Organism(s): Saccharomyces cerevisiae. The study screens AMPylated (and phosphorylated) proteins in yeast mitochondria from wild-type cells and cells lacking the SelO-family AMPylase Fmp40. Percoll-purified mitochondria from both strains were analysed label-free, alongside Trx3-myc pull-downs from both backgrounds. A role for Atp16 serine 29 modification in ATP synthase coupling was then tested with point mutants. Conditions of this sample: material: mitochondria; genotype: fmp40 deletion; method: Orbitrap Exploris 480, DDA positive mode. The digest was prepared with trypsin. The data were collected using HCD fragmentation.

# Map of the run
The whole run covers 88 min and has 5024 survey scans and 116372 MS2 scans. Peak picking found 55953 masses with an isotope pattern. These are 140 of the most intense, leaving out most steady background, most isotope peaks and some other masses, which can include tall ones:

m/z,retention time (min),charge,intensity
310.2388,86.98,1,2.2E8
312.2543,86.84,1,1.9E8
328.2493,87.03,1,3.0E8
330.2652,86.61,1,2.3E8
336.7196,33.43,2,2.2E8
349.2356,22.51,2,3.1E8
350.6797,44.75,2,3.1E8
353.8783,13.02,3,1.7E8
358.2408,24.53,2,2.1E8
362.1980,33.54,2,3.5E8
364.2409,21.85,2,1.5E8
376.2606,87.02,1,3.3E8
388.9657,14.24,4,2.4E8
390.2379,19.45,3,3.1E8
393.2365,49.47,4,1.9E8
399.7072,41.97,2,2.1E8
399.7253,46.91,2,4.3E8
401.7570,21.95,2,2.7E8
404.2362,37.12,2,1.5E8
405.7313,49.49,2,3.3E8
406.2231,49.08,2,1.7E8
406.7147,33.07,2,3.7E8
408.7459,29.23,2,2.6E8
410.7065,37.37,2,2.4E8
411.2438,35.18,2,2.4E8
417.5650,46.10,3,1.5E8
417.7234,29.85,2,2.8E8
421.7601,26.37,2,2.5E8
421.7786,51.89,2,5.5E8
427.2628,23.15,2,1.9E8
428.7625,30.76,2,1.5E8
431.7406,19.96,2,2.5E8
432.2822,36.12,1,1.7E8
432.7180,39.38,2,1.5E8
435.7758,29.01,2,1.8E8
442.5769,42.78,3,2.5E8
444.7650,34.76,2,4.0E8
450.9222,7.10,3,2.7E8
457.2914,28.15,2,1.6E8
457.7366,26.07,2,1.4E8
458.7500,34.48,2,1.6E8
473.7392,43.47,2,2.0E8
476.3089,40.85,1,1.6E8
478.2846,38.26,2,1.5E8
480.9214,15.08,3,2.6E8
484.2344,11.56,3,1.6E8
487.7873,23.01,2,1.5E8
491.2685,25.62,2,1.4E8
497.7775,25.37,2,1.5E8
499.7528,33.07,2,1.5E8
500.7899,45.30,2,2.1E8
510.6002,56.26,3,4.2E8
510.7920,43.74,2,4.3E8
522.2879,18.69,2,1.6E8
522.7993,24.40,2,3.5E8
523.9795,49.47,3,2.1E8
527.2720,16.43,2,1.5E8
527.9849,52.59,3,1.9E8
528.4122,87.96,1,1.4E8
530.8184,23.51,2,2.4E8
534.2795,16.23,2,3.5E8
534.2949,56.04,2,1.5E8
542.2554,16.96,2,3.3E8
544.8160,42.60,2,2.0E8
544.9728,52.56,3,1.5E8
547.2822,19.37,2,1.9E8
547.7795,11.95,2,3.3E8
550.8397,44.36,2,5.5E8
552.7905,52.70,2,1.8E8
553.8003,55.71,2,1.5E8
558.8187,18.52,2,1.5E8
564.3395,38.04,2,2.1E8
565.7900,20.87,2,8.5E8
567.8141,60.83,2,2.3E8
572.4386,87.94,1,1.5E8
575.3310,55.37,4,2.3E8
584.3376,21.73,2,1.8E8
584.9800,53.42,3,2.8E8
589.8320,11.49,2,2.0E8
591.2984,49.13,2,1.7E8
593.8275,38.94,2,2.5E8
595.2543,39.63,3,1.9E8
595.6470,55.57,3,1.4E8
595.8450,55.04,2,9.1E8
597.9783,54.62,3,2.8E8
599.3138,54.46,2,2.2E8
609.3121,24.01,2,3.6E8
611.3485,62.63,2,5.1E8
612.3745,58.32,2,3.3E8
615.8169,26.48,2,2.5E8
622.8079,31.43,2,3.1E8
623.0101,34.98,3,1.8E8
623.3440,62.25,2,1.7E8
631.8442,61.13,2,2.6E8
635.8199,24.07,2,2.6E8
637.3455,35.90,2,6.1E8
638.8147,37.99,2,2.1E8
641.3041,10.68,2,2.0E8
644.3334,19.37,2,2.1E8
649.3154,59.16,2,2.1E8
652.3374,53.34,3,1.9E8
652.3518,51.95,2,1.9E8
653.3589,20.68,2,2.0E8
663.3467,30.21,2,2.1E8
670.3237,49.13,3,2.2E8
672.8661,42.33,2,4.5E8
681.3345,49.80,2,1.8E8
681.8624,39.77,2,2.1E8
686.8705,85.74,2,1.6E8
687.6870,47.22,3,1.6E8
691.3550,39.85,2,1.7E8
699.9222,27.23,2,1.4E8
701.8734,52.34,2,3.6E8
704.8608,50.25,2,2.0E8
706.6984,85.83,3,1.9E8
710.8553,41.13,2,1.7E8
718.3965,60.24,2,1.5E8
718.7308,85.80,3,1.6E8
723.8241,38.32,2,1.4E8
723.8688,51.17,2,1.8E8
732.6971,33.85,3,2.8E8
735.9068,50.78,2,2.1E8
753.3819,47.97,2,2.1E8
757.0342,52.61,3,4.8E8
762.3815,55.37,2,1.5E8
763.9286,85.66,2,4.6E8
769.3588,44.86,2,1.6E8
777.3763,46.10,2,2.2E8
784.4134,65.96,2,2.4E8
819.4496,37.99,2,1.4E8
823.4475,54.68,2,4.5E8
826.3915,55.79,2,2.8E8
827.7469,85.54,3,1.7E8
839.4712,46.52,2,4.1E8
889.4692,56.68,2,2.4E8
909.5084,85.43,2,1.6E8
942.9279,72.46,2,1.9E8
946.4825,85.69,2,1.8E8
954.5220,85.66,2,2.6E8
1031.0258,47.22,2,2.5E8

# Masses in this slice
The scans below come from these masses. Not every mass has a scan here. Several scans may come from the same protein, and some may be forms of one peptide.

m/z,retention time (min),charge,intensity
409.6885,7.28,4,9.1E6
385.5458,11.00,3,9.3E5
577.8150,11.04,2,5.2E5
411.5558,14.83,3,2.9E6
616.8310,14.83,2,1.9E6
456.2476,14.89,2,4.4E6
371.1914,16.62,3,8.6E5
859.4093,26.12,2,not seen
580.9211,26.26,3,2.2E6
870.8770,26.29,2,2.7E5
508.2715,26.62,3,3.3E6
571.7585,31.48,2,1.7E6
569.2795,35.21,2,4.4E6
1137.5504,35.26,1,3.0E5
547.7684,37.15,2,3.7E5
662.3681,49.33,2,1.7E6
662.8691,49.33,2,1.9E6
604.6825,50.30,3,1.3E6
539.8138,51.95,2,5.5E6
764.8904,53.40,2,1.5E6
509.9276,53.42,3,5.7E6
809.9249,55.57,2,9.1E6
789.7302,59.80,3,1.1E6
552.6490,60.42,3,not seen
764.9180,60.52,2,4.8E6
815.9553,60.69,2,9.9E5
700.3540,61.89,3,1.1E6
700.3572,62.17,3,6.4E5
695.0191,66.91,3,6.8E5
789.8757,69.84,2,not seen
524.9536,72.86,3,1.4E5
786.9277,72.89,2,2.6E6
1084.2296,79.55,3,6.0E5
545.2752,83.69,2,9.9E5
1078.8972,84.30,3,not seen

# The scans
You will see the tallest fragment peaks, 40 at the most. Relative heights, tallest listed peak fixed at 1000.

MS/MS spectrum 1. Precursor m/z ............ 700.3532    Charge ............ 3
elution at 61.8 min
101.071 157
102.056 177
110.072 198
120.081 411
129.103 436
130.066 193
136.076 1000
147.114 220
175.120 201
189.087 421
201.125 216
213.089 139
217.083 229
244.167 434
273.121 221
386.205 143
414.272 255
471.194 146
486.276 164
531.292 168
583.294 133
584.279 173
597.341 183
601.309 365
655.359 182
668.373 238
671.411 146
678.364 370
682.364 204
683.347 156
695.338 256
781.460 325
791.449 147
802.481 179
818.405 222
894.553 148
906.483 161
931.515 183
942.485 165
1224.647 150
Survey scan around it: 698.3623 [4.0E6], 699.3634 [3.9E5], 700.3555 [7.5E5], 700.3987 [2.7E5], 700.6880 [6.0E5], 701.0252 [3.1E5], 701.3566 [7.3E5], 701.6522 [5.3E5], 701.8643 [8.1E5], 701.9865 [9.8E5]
Peak labels:
147.114  y1
597.341  y5
668.373  y6
781.460  y7
894.553  y8
1224.647  y11
217.083  b2
129.103  y1-H2O
130.066  y2-NH3 2+
189.087  a2
102.056  E immonium
110.072  H immonium
Suggested sequence: SEPDSVLM[Oxidation]NSEILAHAIEK (confidence 90%)

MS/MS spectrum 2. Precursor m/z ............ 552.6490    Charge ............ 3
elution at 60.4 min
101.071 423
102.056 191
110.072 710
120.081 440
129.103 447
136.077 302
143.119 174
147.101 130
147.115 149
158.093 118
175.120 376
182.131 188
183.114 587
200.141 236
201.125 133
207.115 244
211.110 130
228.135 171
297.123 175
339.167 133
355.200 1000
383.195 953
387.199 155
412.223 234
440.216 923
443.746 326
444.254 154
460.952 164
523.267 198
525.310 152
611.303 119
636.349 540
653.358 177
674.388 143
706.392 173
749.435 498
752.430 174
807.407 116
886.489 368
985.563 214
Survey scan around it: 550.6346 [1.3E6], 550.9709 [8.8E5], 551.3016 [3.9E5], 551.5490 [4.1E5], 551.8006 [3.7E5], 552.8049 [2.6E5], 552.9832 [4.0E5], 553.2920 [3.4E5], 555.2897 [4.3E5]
Peak labels:
175.120  y1
523.267  y4
636.349  y5
749.435  y6
886.489  y7
443.746  y7 2+
985.563  y8
228.135  b2
158.093  y1-NH3
706.392  y12-NH3 2+
211.110  b2-NH3
339.167  b3-NH3
440.216  b4-NH3
653.358  b6-H2O
752.430  b7-H2O
101.071  a1
200.141  a2
110.072  H immonium
136.077  Y immonium
Suggested sequence: QVQTTLVHILNAYR (confidence 99%)

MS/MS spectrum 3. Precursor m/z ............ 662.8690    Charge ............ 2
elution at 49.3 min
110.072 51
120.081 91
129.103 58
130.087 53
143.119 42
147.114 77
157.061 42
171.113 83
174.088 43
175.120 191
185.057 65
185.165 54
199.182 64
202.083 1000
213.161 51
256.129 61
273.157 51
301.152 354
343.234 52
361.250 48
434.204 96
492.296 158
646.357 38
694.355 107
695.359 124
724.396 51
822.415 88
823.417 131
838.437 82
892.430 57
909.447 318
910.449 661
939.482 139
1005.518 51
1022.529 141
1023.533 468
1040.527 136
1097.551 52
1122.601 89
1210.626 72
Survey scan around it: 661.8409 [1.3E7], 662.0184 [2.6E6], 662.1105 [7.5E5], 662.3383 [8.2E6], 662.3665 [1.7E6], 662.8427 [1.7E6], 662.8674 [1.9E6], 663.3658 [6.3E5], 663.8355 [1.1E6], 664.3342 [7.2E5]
Peak labels:
147.114  y1
361.250  y3
724.396  y6
838.437  y7
939.482  y8
1040.527  y9
1210.626  y11
171.113  b2
129.103  y1-H2O
130.087  y1-NH3
343.234  y3-H2O
1022.529  y9-H2O
143.119  a2
120.081  F immonium
1023.533  y9-H2O isotope
Suggested sequence: LGLTTNSFETIK at M+1 (confidence 99%)

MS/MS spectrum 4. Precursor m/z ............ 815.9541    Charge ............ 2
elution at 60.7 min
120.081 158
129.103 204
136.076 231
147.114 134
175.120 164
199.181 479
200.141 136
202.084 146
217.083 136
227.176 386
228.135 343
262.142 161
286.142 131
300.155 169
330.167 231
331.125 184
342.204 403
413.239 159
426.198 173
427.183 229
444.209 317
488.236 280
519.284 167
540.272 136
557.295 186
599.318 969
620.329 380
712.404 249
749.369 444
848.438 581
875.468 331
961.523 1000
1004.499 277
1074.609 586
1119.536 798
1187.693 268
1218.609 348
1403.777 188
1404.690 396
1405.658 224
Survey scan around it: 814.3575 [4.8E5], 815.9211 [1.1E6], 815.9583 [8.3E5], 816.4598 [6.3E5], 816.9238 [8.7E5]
Peak labels:
147.114  y1
262.142  y2
519.284  y5
620.329  y6
749.369  y7
848.438  y8
961.523  y9
1074.609  y10
1187.693  y11
1403.777  y13
228.135  b2
444.209  b4
557.295  b5
129.103  y1-H2O
426.198  b4-H2O
427.183  b4-NH3
540.272  b5-NH3
200.141  a2
199.181  int(LI-CO)
202.084  int(NS)
217.083  int(SE)
227.176  int(LI)
330.167  int(SEL)
331.125  int(NSE)
342.204  int(LVE)
Suggested sequence: LNSELILVETGSIDK (confidence 99%)

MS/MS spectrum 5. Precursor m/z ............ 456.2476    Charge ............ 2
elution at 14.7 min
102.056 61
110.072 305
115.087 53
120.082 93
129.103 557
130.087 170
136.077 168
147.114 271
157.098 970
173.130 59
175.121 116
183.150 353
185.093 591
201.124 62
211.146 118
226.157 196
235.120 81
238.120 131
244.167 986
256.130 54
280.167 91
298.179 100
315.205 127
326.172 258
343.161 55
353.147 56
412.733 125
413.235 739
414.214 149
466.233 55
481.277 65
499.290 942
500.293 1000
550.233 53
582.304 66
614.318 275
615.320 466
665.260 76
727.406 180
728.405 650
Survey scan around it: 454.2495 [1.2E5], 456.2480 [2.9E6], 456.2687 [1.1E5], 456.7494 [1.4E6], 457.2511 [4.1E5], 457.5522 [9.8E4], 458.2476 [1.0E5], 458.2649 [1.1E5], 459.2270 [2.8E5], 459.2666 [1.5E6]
Peak labels:
147.114  y1
244.167  y2
315.205  y3
499.290  y5
614.318  y6
727.406  y7
412.733  y8 2+
185.093  b2
298.179  b3
129.103  y1-H2O
130.087  y1-NH3
226.157  y2-H2O
481.277  y5-H2O
280.167  b3-H2O
157.098  a2
183.150  int(PL-CO)
211.146  int(PL)
238.120  int(PSA-H2O)
256.130  int(PSA)
326.172  int(PLD)
Suggested sequence: SPLDPSAPK (confidence 99%)

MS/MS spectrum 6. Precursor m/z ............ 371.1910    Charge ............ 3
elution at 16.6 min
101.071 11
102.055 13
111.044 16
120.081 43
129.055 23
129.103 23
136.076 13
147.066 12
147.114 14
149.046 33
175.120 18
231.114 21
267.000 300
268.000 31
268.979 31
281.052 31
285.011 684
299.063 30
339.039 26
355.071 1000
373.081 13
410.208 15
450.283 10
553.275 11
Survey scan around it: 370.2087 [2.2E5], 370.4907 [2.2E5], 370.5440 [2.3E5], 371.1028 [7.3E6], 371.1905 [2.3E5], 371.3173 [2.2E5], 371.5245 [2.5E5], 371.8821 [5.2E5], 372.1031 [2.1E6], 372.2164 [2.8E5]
Peak labels:
175.120  y1
450.283  y3
410.208  y6-NH3 2+
101.071  a1
102.055  E immonium
120.081  F immonium
Suggested sequence: QFQEEFKR (confidence 90%)

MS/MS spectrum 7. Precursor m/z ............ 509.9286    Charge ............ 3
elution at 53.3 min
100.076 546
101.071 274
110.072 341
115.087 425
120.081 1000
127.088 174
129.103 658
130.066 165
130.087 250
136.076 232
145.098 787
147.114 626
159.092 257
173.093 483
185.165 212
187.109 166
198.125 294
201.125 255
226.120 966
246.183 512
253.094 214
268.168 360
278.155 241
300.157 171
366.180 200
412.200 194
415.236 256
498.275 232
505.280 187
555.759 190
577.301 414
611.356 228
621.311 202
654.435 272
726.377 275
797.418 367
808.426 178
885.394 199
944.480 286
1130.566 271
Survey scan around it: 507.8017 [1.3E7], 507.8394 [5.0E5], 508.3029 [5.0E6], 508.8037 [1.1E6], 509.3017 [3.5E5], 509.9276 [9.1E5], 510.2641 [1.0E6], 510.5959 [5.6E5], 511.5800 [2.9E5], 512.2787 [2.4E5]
Peak labels:
147.114  y1
246.183  y2
498.275  y4
611.356  y5
726.377  y6
797.418  y7
944.480  y8
1130.566  y9
173.093  b2
129.103  y1-H2O
130.087  y1-NH3
621.311  y10-NH3 2+
145.098  a2
198.125  int(PQ-CO)
226.120  int(PQ)
253.094  int(HD)
300.157  int(ADL)
366.180  int(DLH)
412.200  int(PQW)
101.071  Q immonium
110.072  H immonium
120.081  F immonium
159.092  W immonium
Suggested sequence: ATPQWFADLHDVK (confidence 99%)

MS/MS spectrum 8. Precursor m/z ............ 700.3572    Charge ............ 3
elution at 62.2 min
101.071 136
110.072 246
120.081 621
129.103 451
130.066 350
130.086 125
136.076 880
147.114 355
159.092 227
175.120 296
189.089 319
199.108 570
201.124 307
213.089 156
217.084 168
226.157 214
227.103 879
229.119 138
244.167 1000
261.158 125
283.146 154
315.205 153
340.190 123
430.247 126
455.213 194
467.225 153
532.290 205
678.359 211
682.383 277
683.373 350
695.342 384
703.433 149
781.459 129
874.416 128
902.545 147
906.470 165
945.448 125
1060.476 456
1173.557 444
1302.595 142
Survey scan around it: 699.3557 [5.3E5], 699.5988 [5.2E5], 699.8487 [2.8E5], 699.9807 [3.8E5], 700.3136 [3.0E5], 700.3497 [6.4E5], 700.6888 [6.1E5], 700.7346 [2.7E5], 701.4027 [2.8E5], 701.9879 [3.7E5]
Same precursor as scan 1 and at about the same time. Shared peaks include scan 1's b2, y1 and y7.
Peak labels:
147.114  y1
781.459  y7
217.084  b2
129.103  y1-H2O
130.086  y1-NH3
130.066  y2-NH3 2+
189.089  a2
110.072  H immonium
Suggested sequence: SEPDSVLM[Oxidation]NSEILAHAIEK (confidence 60%)

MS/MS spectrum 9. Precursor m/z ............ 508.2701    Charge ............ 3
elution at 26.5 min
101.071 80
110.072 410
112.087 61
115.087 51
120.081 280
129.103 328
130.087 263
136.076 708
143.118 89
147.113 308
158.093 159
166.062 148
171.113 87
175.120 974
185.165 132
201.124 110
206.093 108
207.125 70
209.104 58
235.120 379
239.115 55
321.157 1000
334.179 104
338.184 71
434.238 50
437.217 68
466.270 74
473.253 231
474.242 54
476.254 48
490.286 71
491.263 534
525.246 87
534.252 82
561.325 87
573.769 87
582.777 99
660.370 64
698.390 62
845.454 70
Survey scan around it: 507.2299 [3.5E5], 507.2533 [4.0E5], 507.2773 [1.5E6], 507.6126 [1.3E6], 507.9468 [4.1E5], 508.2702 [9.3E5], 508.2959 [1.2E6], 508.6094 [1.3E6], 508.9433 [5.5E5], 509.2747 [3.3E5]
Peak labels:
147.113  y1
561.325  y5
698.390  y6
845.454  y7
235.120  b2
437.217  b4
582.777  b10 2+
129.103  y1-H2O
130.087  y1-NH3
573.769  b10-H2O 2+
207.125  a2
101.071  Q immonium
110.072  H immonium
120.081  F immonium
Suggested sequence: PHTTLQFHSDLVK (confidence 90%)

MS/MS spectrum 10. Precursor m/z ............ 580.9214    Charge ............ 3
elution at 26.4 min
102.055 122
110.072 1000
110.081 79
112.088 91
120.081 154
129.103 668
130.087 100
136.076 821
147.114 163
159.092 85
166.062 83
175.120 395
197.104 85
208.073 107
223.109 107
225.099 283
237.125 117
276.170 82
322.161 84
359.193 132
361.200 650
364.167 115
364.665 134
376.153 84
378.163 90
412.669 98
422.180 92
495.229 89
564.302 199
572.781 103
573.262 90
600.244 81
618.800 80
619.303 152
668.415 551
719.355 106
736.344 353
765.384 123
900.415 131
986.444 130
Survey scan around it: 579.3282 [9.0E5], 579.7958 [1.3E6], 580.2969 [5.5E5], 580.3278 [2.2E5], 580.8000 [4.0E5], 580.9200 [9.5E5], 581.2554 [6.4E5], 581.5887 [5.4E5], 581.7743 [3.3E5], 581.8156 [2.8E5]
Peak labels:
175.120  y1
361.200  y2
736.344  y5
986.444  y7
225.099  b2
378.163  b6 2+
600.244  b5-H2O
412.669  b7-H2O 2+
197.104  a2
376.153  int(PYD)
102.055  E immonium
110.072  H immonium
112.088  R-NH3 immonium
136.076  Y immonium
159.092  W immonium
Suggested sequence: SHEYTHSYPYDWR (confidence 90%)

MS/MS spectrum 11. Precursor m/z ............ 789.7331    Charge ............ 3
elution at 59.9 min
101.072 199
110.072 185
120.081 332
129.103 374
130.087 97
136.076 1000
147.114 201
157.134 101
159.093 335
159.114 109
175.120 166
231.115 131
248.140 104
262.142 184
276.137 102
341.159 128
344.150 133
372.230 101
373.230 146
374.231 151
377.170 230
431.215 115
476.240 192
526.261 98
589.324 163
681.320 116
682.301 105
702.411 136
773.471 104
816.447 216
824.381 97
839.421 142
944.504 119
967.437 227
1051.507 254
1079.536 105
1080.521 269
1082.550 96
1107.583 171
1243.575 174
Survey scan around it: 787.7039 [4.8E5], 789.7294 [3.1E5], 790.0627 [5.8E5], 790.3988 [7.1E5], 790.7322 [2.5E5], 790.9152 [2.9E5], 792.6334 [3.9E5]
Peak labels:
147.114  y1
262.142  y2
377.170  y3
476.240  y4
589.324  y5
702.411  y6
816.447  y7
944.504  y8
1107.583  y9
276.137  b2
129.103  y1-H2O
130.087  y1-NH3
681.320  b6-H2O
682.301  b6-NH3
341.159  b6-H2O 2+
967.437  b9-NH3
1079.536  b10-H2O
1080.521  b10-NH3
1243.575  b11-NH3
824.381  b14-H2O 2+
101.072  a1
248.140  a2
110.072  H immonium
120.081  F immonium
136.076  Y immonium
Suggested sequence: QFQGTHLN[Deamidated]GLYYQNLLVDDK (confidence 90%)

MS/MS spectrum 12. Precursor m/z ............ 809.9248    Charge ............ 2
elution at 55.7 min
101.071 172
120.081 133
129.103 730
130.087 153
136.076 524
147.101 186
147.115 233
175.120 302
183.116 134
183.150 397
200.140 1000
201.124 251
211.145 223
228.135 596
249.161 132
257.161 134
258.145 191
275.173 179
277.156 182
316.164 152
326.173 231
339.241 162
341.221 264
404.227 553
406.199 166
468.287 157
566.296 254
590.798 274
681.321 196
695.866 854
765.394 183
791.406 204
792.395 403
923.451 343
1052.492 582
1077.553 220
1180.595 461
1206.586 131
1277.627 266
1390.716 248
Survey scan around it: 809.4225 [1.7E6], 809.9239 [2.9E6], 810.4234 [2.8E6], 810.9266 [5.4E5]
Peak labels:
147.115  y1
275.173  y2
566.296  y4
681.321  y5
923.451  y7
1052.492  y8
1180.595  y9
590.798  y9 2+
1390.716  y11
695.866  y11 2+
326.173  b3
129.103  y1-H2O
130.087  y1-NH3
257.161  y2-H2O
258.145  y2-NH3
201.124  a2
183.150  int(PL-CO)
211.145  int(PL)
339.241  int(PLK)
468.287  int(PLKE)
101.071  Q immonium
136.076  Y immonium
Suggested sequence: IDPLKELEDYQQK (confidence 99%)

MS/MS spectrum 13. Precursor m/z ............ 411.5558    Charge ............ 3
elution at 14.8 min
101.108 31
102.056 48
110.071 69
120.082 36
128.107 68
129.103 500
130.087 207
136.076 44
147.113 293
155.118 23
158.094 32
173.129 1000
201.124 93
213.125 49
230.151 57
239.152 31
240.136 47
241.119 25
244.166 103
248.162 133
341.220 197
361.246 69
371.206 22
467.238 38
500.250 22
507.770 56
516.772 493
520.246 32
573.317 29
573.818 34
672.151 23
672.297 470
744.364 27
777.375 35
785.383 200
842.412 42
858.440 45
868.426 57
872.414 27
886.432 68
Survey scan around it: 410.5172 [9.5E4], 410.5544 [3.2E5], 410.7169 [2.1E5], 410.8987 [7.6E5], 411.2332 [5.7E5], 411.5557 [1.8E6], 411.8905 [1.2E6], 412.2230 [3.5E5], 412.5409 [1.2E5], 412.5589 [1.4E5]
Peak labels:
147.113  y1
248.162  y2
361.246  y3
467.238  y8 2+
516.772  y9 2+
573.317  y10 2+
201.124  b2
872.414  b8
129.103  y1-H2O
130.087  y1-NH3
230.151  y2-H2O
507.770  y9-H2O 2+
173.129  a2
371.206  int(VRD)
500.250  int(VRDE)
101.108  K immonium
102.056  E immonium
573.818  y10 2+ isotope
Suggested sequence: SIVRDEGDLTK (confidence 99%)

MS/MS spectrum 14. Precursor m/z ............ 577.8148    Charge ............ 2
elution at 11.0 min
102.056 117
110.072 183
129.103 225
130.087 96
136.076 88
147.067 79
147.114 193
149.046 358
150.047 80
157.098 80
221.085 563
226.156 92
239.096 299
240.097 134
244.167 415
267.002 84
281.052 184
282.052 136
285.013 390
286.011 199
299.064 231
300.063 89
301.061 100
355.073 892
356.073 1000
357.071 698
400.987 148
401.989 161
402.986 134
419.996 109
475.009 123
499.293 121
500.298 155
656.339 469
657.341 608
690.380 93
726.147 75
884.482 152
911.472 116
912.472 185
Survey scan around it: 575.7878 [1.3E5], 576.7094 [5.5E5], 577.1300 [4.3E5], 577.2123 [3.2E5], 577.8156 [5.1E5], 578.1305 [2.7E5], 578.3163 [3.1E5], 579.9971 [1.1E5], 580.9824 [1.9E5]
Relative to scan 5, this peptide measures about 243.13 Da heavier. The peaks in common include that scan's y1, y2 and y5.
Peak labels:
147.114  y1
244.167  y2
499.293  y5
656.339  b6
911.472  b9
129.103  y1-H2O
130.087  y1-NH3
226.156  y2-H2O
Suggested sequence: SRSPLDPSAPK (confidence 90%)

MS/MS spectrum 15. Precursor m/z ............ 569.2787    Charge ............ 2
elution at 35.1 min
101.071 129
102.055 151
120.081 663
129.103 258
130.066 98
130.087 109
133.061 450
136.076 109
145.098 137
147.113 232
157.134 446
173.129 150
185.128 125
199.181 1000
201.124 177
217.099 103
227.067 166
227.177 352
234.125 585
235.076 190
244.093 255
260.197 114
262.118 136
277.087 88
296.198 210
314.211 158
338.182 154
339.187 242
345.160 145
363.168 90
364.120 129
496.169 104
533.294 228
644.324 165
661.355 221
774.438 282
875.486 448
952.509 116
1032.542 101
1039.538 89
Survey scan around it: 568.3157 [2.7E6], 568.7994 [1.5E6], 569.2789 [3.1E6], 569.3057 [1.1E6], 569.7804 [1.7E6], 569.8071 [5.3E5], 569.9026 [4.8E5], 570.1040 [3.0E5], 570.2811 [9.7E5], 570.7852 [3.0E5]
Peak labels:
133.061  y1
496.169  y4
227.177  b2
314.211  b3
244.093  y2-H2O
296.198  b3-H2O
199.181  a2
364.120  int(SM[Oxidation]E)
101.071  Q immonium
102.055  E immonium
Suggested sequence: LISLSQSM[Oxidation]EN (confidence 90%)

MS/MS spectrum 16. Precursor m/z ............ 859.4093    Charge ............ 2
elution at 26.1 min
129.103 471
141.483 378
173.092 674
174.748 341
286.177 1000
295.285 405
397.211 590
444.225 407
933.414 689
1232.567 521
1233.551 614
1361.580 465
Peak labels:
933.414  y7
1232.567  y10
1361.580  y11
173.092  b2
286.177  b3
129.103  y1-H2O
Suggested sequence: TALAEGELEYNENHK (confidence 90%)

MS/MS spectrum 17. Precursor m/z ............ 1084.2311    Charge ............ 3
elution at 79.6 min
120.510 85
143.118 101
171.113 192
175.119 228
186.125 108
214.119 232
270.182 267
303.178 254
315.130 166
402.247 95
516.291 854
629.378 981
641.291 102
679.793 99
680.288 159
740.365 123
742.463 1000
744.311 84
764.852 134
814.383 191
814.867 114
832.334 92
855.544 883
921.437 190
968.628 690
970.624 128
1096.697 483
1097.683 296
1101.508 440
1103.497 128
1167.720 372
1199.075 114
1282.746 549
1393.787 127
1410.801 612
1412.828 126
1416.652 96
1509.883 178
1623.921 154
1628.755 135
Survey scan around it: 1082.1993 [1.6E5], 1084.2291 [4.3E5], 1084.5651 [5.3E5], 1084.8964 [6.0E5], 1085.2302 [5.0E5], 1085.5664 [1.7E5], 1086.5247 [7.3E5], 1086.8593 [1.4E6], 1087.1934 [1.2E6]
Peak labels:
175.119  y1
303.178  y2
402.247  y3
516.291  y4
629.378  y5
742.463  y6
855.544  y7
968.628  y8
1096.697  y9
1167.720  y10
1282.746  y11
1410.801  y12
1509.883  y13
1623.921  y14
171.113  b2
270.182  b3
1101.508  b10
764.852  b14 2+
814.383  b15 2+
1393.787  y12-NH3
143.118  a2
186.125  int(NV-CO)
214.119  int(NV)
315.130  int(QDA)
641.291  int(PDTNVN)
Suggested sequence: GIVFM[Oxidation]N[Deamidated]GHVEPDTNVNVQDAQLLLLNVQR (confidence 90%)

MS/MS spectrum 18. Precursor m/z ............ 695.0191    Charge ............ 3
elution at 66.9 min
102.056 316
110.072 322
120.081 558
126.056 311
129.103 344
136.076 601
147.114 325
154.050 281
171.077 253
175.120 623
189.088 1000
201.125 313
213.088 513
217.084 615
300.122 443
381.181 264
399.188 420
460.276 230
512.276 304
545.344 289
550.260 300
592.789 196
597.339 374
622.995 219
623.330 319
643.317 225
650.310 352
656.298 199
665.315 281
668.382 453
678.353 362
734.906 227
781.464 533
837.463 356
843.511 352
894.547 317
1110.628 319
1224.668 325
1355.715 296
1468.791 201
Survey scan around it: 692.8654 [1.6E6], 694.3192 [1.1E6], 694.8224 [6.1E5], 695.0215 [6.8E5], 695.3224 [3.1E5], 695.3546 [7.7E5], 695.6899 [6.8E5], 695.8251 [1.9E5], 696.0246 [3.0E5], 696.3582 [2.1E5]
Relative to scan 1, the neutral mass is about 16.00 Da lighter. Recurring here: scan 1's b2, y1, y5, y6, y7, y8 and y11.
Peak labels:
147.114  y1
460.276  y4
597.339  y5
668.382  y6
781.464  y7
894.547  y8
1110.628  y10
1224.668  y11
1355.715  y12
678.353  y12 2+
1468.791  y13
734.906  y13 2+
622.995  y17 3+
217.084  b2
129.103  y1-H2O
189.088  a2
213.088  int(PD)
300.122  int(PDS)
399.188  int(PDSV)
512.276  int(PDSVL)
643.317  int(PDSVLM)
102.056  E immonium
110.072  H immonium
623.330  y17 3+ isotope
Suggested sequence: SEPDSVLMNSEILAHAIEK (confidence 99%)

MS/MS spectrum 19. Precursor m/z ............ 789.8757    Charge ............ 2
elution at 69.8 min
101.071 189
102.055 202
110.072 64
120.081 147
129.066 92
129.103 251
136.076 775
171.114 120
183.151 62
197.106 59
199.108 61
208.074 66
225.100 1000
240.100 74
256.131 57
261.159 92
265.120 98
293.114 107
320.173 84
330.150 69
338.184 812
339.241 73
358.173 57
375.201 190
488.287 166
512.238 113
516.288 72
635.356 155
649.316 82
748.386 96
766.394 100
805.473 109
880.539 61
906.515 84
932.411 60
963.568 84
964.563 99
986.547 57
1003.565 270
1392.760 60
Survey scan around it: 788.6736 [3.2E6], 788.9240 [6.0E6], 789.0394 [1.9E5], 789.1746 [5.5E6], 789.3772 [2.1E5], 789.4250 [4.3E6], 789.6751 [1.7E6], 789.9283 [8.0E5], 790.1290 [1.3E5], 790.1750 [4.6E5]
Peak labels: none made
Suggested sequence: unknown

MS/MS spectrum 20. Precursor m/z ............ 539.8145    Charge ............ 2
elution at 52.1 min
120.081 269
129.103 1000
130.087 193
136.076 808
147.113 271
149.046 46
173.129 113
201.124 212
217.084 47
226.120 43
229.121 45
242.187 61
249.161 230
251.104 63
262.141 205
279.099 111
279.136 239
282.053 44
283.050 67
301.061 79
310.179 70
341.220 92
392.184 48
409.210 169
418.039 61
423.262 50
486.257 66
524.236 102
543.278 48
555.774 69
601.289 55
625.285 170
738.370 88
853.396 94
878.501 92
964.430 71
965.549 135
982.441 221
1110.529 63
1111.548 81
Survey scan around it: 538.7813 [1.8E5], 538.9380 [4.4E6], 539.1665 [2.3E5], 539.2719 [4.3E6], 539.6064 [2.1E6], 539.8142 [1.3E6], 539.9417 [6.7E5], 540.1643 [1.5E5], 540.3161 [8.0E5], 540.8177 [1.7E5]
Peak labels:
147.113  y1
310.179  y2
423.262  y3
878.501  y7
201.124  b2
543.278  b5
129.103  y1-H2O
130.087  y1-NH3
173.129  a2
341.220  int(LNL)
136.076  Y immonium
Suggested sequence: LSDLNLLYK (confidence 99%)
Probably mixed in: IYDLKEDITDFDK [z=3] - y2 262.141, b3 392.184, y3 409.210, y4 524.236, y5 625.285, y6 738.370, y7 853.396, y8 982.441, y9 1110.529

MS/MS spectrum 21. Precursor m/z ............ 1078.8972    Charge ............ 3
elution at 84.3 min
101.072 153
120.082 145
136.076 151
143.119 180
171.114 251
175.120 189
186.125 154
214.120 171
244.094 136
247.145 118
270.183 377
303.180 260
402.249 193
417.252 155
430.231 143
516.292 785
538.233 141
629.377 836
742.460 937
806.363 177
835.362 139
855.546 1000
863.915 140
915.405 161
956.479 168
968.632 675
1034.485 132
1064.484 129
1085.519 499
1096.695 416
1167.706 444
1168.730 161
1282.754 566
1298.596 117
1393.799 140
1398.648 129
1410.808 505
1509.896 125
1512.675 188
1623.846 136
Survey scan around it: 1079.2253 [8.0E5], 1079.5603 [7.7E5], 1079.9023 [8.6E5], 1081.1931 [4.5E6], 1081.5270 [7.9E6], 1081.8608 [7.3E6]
Against scan 17, the neutral mass is about 16.00 Da lighter. Recurring here: that scan's y5, y6, y7, y8, y9, y11, y12 and y13. Moved by the same mass: that scan's b10 to 1085.519.
Peak labels:
175.120  y1
303.180  y2
402.249  y3
516.292  y4
629.377  y5
742.460  y6
855.546  y7
968.632  y8
1096.695  y9
1282.754  y11
1410.808  y12
1509.896  y13
171.114  b2
270.183  b3
417.252  b4
956.479  b9
1085.519  b10
1398.648  b13
1512.675  b14
1034.485  b19 2+
1393.799  y12-NH3
143.119  a2
186.125  int(NV-CO)
214.120  int(NV)
244.094  int(QD)
247.145  int(VF)
101.072  Q immonium
120.082  F immonium
Suggested sequence: GIVFMN[Deamidated]GHVEPDTNVNVQDAQLLLLNVQR (confidence 90%)

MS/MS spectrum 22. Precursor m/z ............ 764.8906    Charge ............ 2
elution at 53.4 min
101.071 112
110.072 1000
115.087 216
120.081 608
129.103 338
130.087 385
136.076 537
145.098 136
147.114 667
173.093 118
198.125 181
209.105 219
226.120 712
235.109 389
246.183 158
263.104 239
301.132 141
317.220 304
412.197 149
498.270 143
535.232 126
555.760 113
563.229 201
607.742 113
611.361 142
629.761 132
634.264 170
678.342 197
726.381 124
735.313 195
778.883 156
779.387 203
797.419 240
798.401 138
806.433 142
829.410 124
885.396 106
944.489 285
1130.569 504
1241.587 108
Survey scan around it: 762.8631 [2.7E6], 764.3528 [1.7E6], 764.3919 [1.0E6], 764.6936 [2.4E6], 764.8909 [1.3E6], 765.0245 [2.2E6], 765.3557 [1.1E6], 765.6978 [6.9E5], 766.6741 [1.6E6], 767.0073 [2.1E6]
Peak labels:
147.114  y1
246.183  y2
498.270  y4
726.381  y6
797.419  y7
944.489  y8
1130.569  y9
678.342  y11 2+
173.093  b2
129.103  y1-H2O
130.087  y1-NH3
145.098  a2
198.125  int(PQ-CO)
226.120  int(PQ)
412.197  int(PQW)
101.071  Q immonium
110.072  H immonium
120.081  F immonium
Suggested sequence: ATPQWFADLHDVK at M+1 (confidence 99%)

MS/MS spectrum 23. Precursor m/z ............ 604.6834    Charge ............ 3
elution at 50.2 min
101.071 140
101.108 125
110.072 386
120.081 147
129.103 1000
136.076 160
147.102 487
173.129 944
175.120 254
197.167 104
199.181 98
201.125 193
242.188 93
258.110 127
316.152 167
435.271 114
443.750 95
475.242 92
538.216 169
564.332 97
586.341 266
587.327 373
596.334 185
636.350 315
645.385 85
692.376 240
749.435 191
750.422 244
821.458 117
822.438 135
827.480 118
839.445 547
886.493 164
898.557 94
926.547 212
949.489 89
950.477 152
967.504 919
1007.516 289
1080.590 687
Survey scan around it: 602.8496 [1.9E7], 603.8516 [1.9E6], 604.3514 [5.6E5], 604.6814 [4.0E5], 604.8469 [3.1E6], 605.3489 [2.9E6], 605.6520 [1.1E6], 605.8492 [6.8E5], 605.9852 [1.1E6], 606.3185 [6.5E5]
Relative to scan 2, this peptide measures about 156.10 Da heavier. Recurring here: that scan's y1, y5, y6, y7 and y7 2+.
Peak labels:
175.120  y1
636.350  y5
749.435  y6
886.493  y7
443.750  y7 2+
827.480  b7
926.547  b8
645.385  b11 2+
898.557  a8
101.071  Q immonium
110.072  H immonium
136.076  Y immonium
Suggested sequence: RQVQTTLVHILNAYR (confidence 90%)
Probably mixed in: KLQFQEFLR [z=2] - b2 242.188, y3 435.271, y5 692.376, y6 839.445, y7 967.504, y8 1080.590

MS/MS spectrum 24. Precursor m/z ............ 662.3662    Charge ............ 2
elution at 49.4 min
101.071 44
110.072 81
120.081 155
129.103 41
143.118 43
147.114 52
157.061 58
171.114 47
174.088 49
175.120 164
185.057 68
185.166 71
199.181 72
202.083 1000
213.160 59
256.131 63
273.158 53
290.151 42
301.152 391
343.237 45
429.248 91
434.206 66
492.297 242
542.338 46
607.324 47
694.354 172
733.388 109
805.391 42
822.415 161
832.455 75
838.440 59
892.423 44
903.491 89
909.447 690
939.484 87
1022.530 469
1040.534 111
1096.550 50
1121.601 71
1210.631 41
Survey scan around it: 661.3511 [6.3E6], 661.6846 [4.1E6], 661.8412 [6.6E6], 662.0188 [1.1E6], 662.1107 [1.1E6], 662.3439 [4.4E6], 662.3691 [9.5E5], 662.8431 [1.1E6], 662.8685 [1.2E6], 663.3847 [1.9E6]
Peak labels:
147.114  y1
838.440  y7
939.484  y8
1040.534  y9
1210.631  y11
171.114  b2
129.103  y1-H2O
343.237  y3-H2O
1022.530  y9-H2O
143.118  a2
120.081  F immonium
Suggested sequence: LGLTTNSFETIK (confidence 99%)
Probably mixed in: AAFMAVGETALSR [z=2] - y1 175.120, b3 290.151, y7 733.388, y8 832.455, y9 903.491

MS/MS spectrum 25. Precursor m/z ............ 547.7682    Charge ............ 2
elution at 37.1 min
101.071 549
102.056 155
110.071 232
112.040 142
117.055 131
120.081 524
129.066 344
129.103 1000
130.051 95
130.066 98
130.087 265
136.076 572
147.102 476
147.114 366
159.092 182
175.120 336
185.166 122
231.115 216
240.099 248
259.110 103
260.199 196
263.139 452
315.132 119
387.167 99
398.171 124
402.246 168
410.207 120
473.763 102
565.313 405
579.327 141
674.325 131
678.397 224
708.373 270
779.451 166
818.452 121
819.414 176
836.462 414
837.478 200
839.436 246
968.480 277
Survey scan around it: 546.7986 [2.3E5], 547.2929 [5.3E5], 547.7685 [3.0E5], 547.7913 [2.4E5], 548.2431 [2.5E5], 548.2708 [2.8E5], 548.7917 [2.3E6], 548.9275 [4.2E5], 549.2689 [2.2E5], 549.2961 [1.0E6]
Peak labels:
175.120  y1
579.327  y4
708.373  y5
112.040  b1
259.110  b2
387.167  b3
819.414  y6-NH3
410.207  y6-NH3 2+
231.115  a2
101.071  Q immonium
102.056  E immonium
120.081  F immonium
Suggested sequence: [Gln->pyro-Glu]-QFQEEFKR (confidence 99%)

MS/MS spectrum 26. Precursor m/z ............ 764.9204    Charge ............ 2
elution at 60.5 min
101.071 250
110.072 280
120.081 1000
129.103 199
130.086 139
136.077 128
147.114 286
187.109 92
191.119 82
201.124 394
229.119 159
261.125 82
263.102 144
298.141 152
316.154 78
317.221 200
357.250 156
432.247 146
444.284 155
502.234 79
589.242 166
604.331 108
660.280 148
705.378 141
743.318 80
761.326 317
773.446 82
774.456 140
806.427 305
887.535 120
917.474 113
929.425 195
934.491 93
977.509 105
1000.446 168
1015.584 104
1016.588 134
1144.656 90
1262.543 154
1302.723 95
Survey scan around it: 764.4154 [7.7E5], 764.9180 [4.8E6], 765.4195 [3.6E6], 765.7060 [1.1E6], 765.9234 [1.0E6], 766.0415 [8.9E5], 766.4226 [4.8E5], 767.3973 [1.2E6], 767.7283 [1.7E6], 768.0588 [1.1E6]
Peak labels:
147.114  y1
357.250  y3
444.284  y4
773.446  y7
229.119  b2
316.154  b3
129.103  y1-H2O
130.086  y1-NH3
298.141  b3-H2O
201.124  a2
101.071  Q immonium
Suggested sequence: DLSAQQIESISPLK (confidence 90%)

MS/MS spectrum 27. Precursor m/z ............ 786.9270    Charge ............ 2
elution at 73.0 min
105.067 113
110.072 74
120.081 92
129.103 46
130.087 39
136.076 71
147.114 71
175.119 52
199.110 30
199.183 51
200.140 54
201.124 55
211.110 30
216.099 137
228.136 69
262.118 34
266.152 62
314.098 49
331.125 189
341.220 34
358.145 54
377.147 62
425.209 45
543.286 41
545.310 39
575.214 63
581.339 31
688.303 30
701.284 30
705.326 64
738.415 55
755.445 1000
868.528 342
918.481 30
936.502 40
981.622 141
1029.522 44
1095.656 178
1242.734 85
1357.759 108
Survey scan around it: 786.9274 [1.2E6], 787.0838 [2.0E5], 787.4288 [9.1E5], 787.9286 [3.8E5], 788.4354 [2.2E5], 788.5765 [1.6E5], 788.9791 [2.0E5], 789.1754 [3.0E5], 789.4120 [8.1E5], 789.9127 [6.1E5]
Peak labels:
175.119  y1
545.310  y4
755.445  y6
868.528  y7
981.622  y8
1095.656  y9
1242.734  y10
1357.759  y11
216.099  b2
331.125  b3
705.326  b6
738.415  y6-NH3
314.098  b3-NH3
575.214  b5-NH3
688.303  b6-NH3
200.140  int(NL-CO)
228.136  int(NL)
262.118  int(FN)
341.220  int(NLL)
377.147  int(DFN)
120.081  F immonium
Suggested sequence: SQDFNLLPIEQLR (confidence 99%)

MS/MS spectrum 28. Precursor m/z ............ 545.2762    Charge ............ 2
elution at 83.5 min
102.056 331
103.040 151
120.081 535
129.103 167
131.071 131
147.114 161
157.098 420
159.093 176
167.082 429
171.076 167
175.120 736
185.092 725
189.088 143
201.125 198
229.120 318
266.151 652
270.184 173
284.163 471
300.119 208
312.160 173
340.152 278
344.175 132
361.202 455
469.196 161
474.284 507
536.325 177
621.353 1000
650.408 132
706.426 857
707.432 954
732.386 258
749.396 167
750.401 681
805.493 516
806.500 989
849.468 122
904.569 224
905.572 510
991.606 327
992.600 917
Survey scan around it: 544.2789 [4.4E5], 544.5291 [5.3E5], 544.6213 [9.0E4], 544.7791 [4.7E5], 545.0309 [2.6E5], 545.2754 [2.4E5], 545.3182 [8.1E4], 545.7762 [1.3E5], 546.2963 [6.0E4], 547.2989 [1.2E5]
Peak labels:
175.120  y1
361.202  y2
474.284  y3
621.353  y4
750.401  y5
849.468  y6
340.152  b3
469.196  b4
344.175  y2-NH3
732.386  y5-H2O
312.160  a3
102.056  E immonium
120.081  F immonium
159.093  W immonium
Suggested sequence: [Gln->pyro-Glu]-QEVEFLWR (confidence 99%)

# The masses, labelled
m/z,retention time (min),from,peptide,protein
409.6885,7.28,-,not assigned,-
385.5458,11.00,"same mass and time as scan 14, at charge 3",SRSPLDPSAPK,ATP11
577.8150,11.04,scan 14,SRSPLDPSAPK,ATP11
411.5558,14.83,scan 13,SIVRDEGDLTK,ISM1
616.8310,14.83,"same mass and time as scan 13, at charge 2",SIVRDEGDLTK,ISM1
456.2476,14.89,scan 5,SPLDPSAPK,ATP11
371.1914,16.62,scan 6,QFQEEFKR,ISM1
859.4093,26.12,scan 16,TALAEGELEYNENHK,ISM1
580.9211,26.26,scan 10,SHEYTHSYPYDWR,ISM1
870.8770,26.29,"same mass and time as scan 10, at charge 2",SHEYTHSYPYDWR,ISM1
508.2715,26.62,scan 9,PHTTLQFHSDLVK,ATP11
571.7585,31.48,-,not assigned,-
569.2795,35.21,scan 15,LISLSQSM[Oxidation]EN,ATP11
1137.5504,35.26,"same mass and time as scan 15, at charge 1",LISLSQSM[Oxidation]EN,ATP11
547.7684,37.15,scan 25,[Gln->pyro-Glu]-QFQEEFKR,ISM1
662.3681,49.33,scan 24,LGLTTNSFETIK,ISM1
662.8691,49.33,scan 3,LGLTTNSFETIK at M+1,ISM1
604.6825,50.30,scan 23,RQVQTTLVHILNAYR,ISM1
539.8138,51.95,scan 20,LSDLNLLYK,ISM1
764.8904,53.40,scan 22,ATPQWFADLHDVK at M+1,ISM1
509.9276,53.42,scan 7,ATPQWFADLHDVK,ISM1
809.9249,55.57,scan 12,IDPLKELEDYQQK,ATP11
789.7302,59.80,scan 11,QFQGTHLN[Deamidated]GLYYQNLLVDDK,ISM1
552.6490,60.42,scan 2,QVQTTLVHILNAYR,ISM1
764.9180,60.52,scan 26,DLSAQQIESISPLK,ISM1
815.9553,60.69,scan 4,LNSELILVETGSIDK,ISM1
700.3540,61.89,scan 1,SEPDSVLM[Oxidation]NSEILAHAIEK,ISM1
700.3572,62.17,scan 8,SEPDSVLM[Oxidation]NSEILAHAIEK (uncertain),"ISM1, if the peptide is right"
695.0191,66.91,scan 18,SEPDSVLMNSEILAHAIEK,ISM1
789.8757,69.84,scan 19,not assigned,-
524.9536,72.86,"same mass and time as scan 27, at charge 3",SQDFNLLPIEQLR,ISM1
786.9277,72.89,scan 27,SQDFNLLPIEQLR,ISM1
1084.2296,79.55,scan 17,GIVFM[Oxidation]N[Deamidated]GHVEPDTNVNVQDAQLLLLNVQR,ATP11
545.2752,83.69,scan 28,[Gln->pyro-Glu]-QEVEFLWR,ATP11
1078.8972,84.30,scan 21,GIVFMN[Deamidated]GHVEPDTNVNVQDAQLLLLNVQR,ATP11

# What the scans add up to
- Scans 1, 2, 3, 4, 6, 7, 10, 11, 13, 16, 18, 20, 22, 23, 24, 25, 26 and 27: 14 peptides of Isoleucine--tRNA ligase, mitochondrial (ISM1, P48526). These scans cover residues 145-158, 230-244, 305-351, 413-423, 440-461, 470-482, 532-550, 743-755, 819-833 and 894-901 of its 1002 residues. Scan 8 may belong here too.
- Scans 5, 9, 12, 14, 15, 17, 21 and 28: 7 peptides of Protein ATP11, mitochondrial (ATP11, P32453). These scans cover residues 80-92, 107-117, 138-145, 232-244, 247-275 and 309-318 of its 318 residues.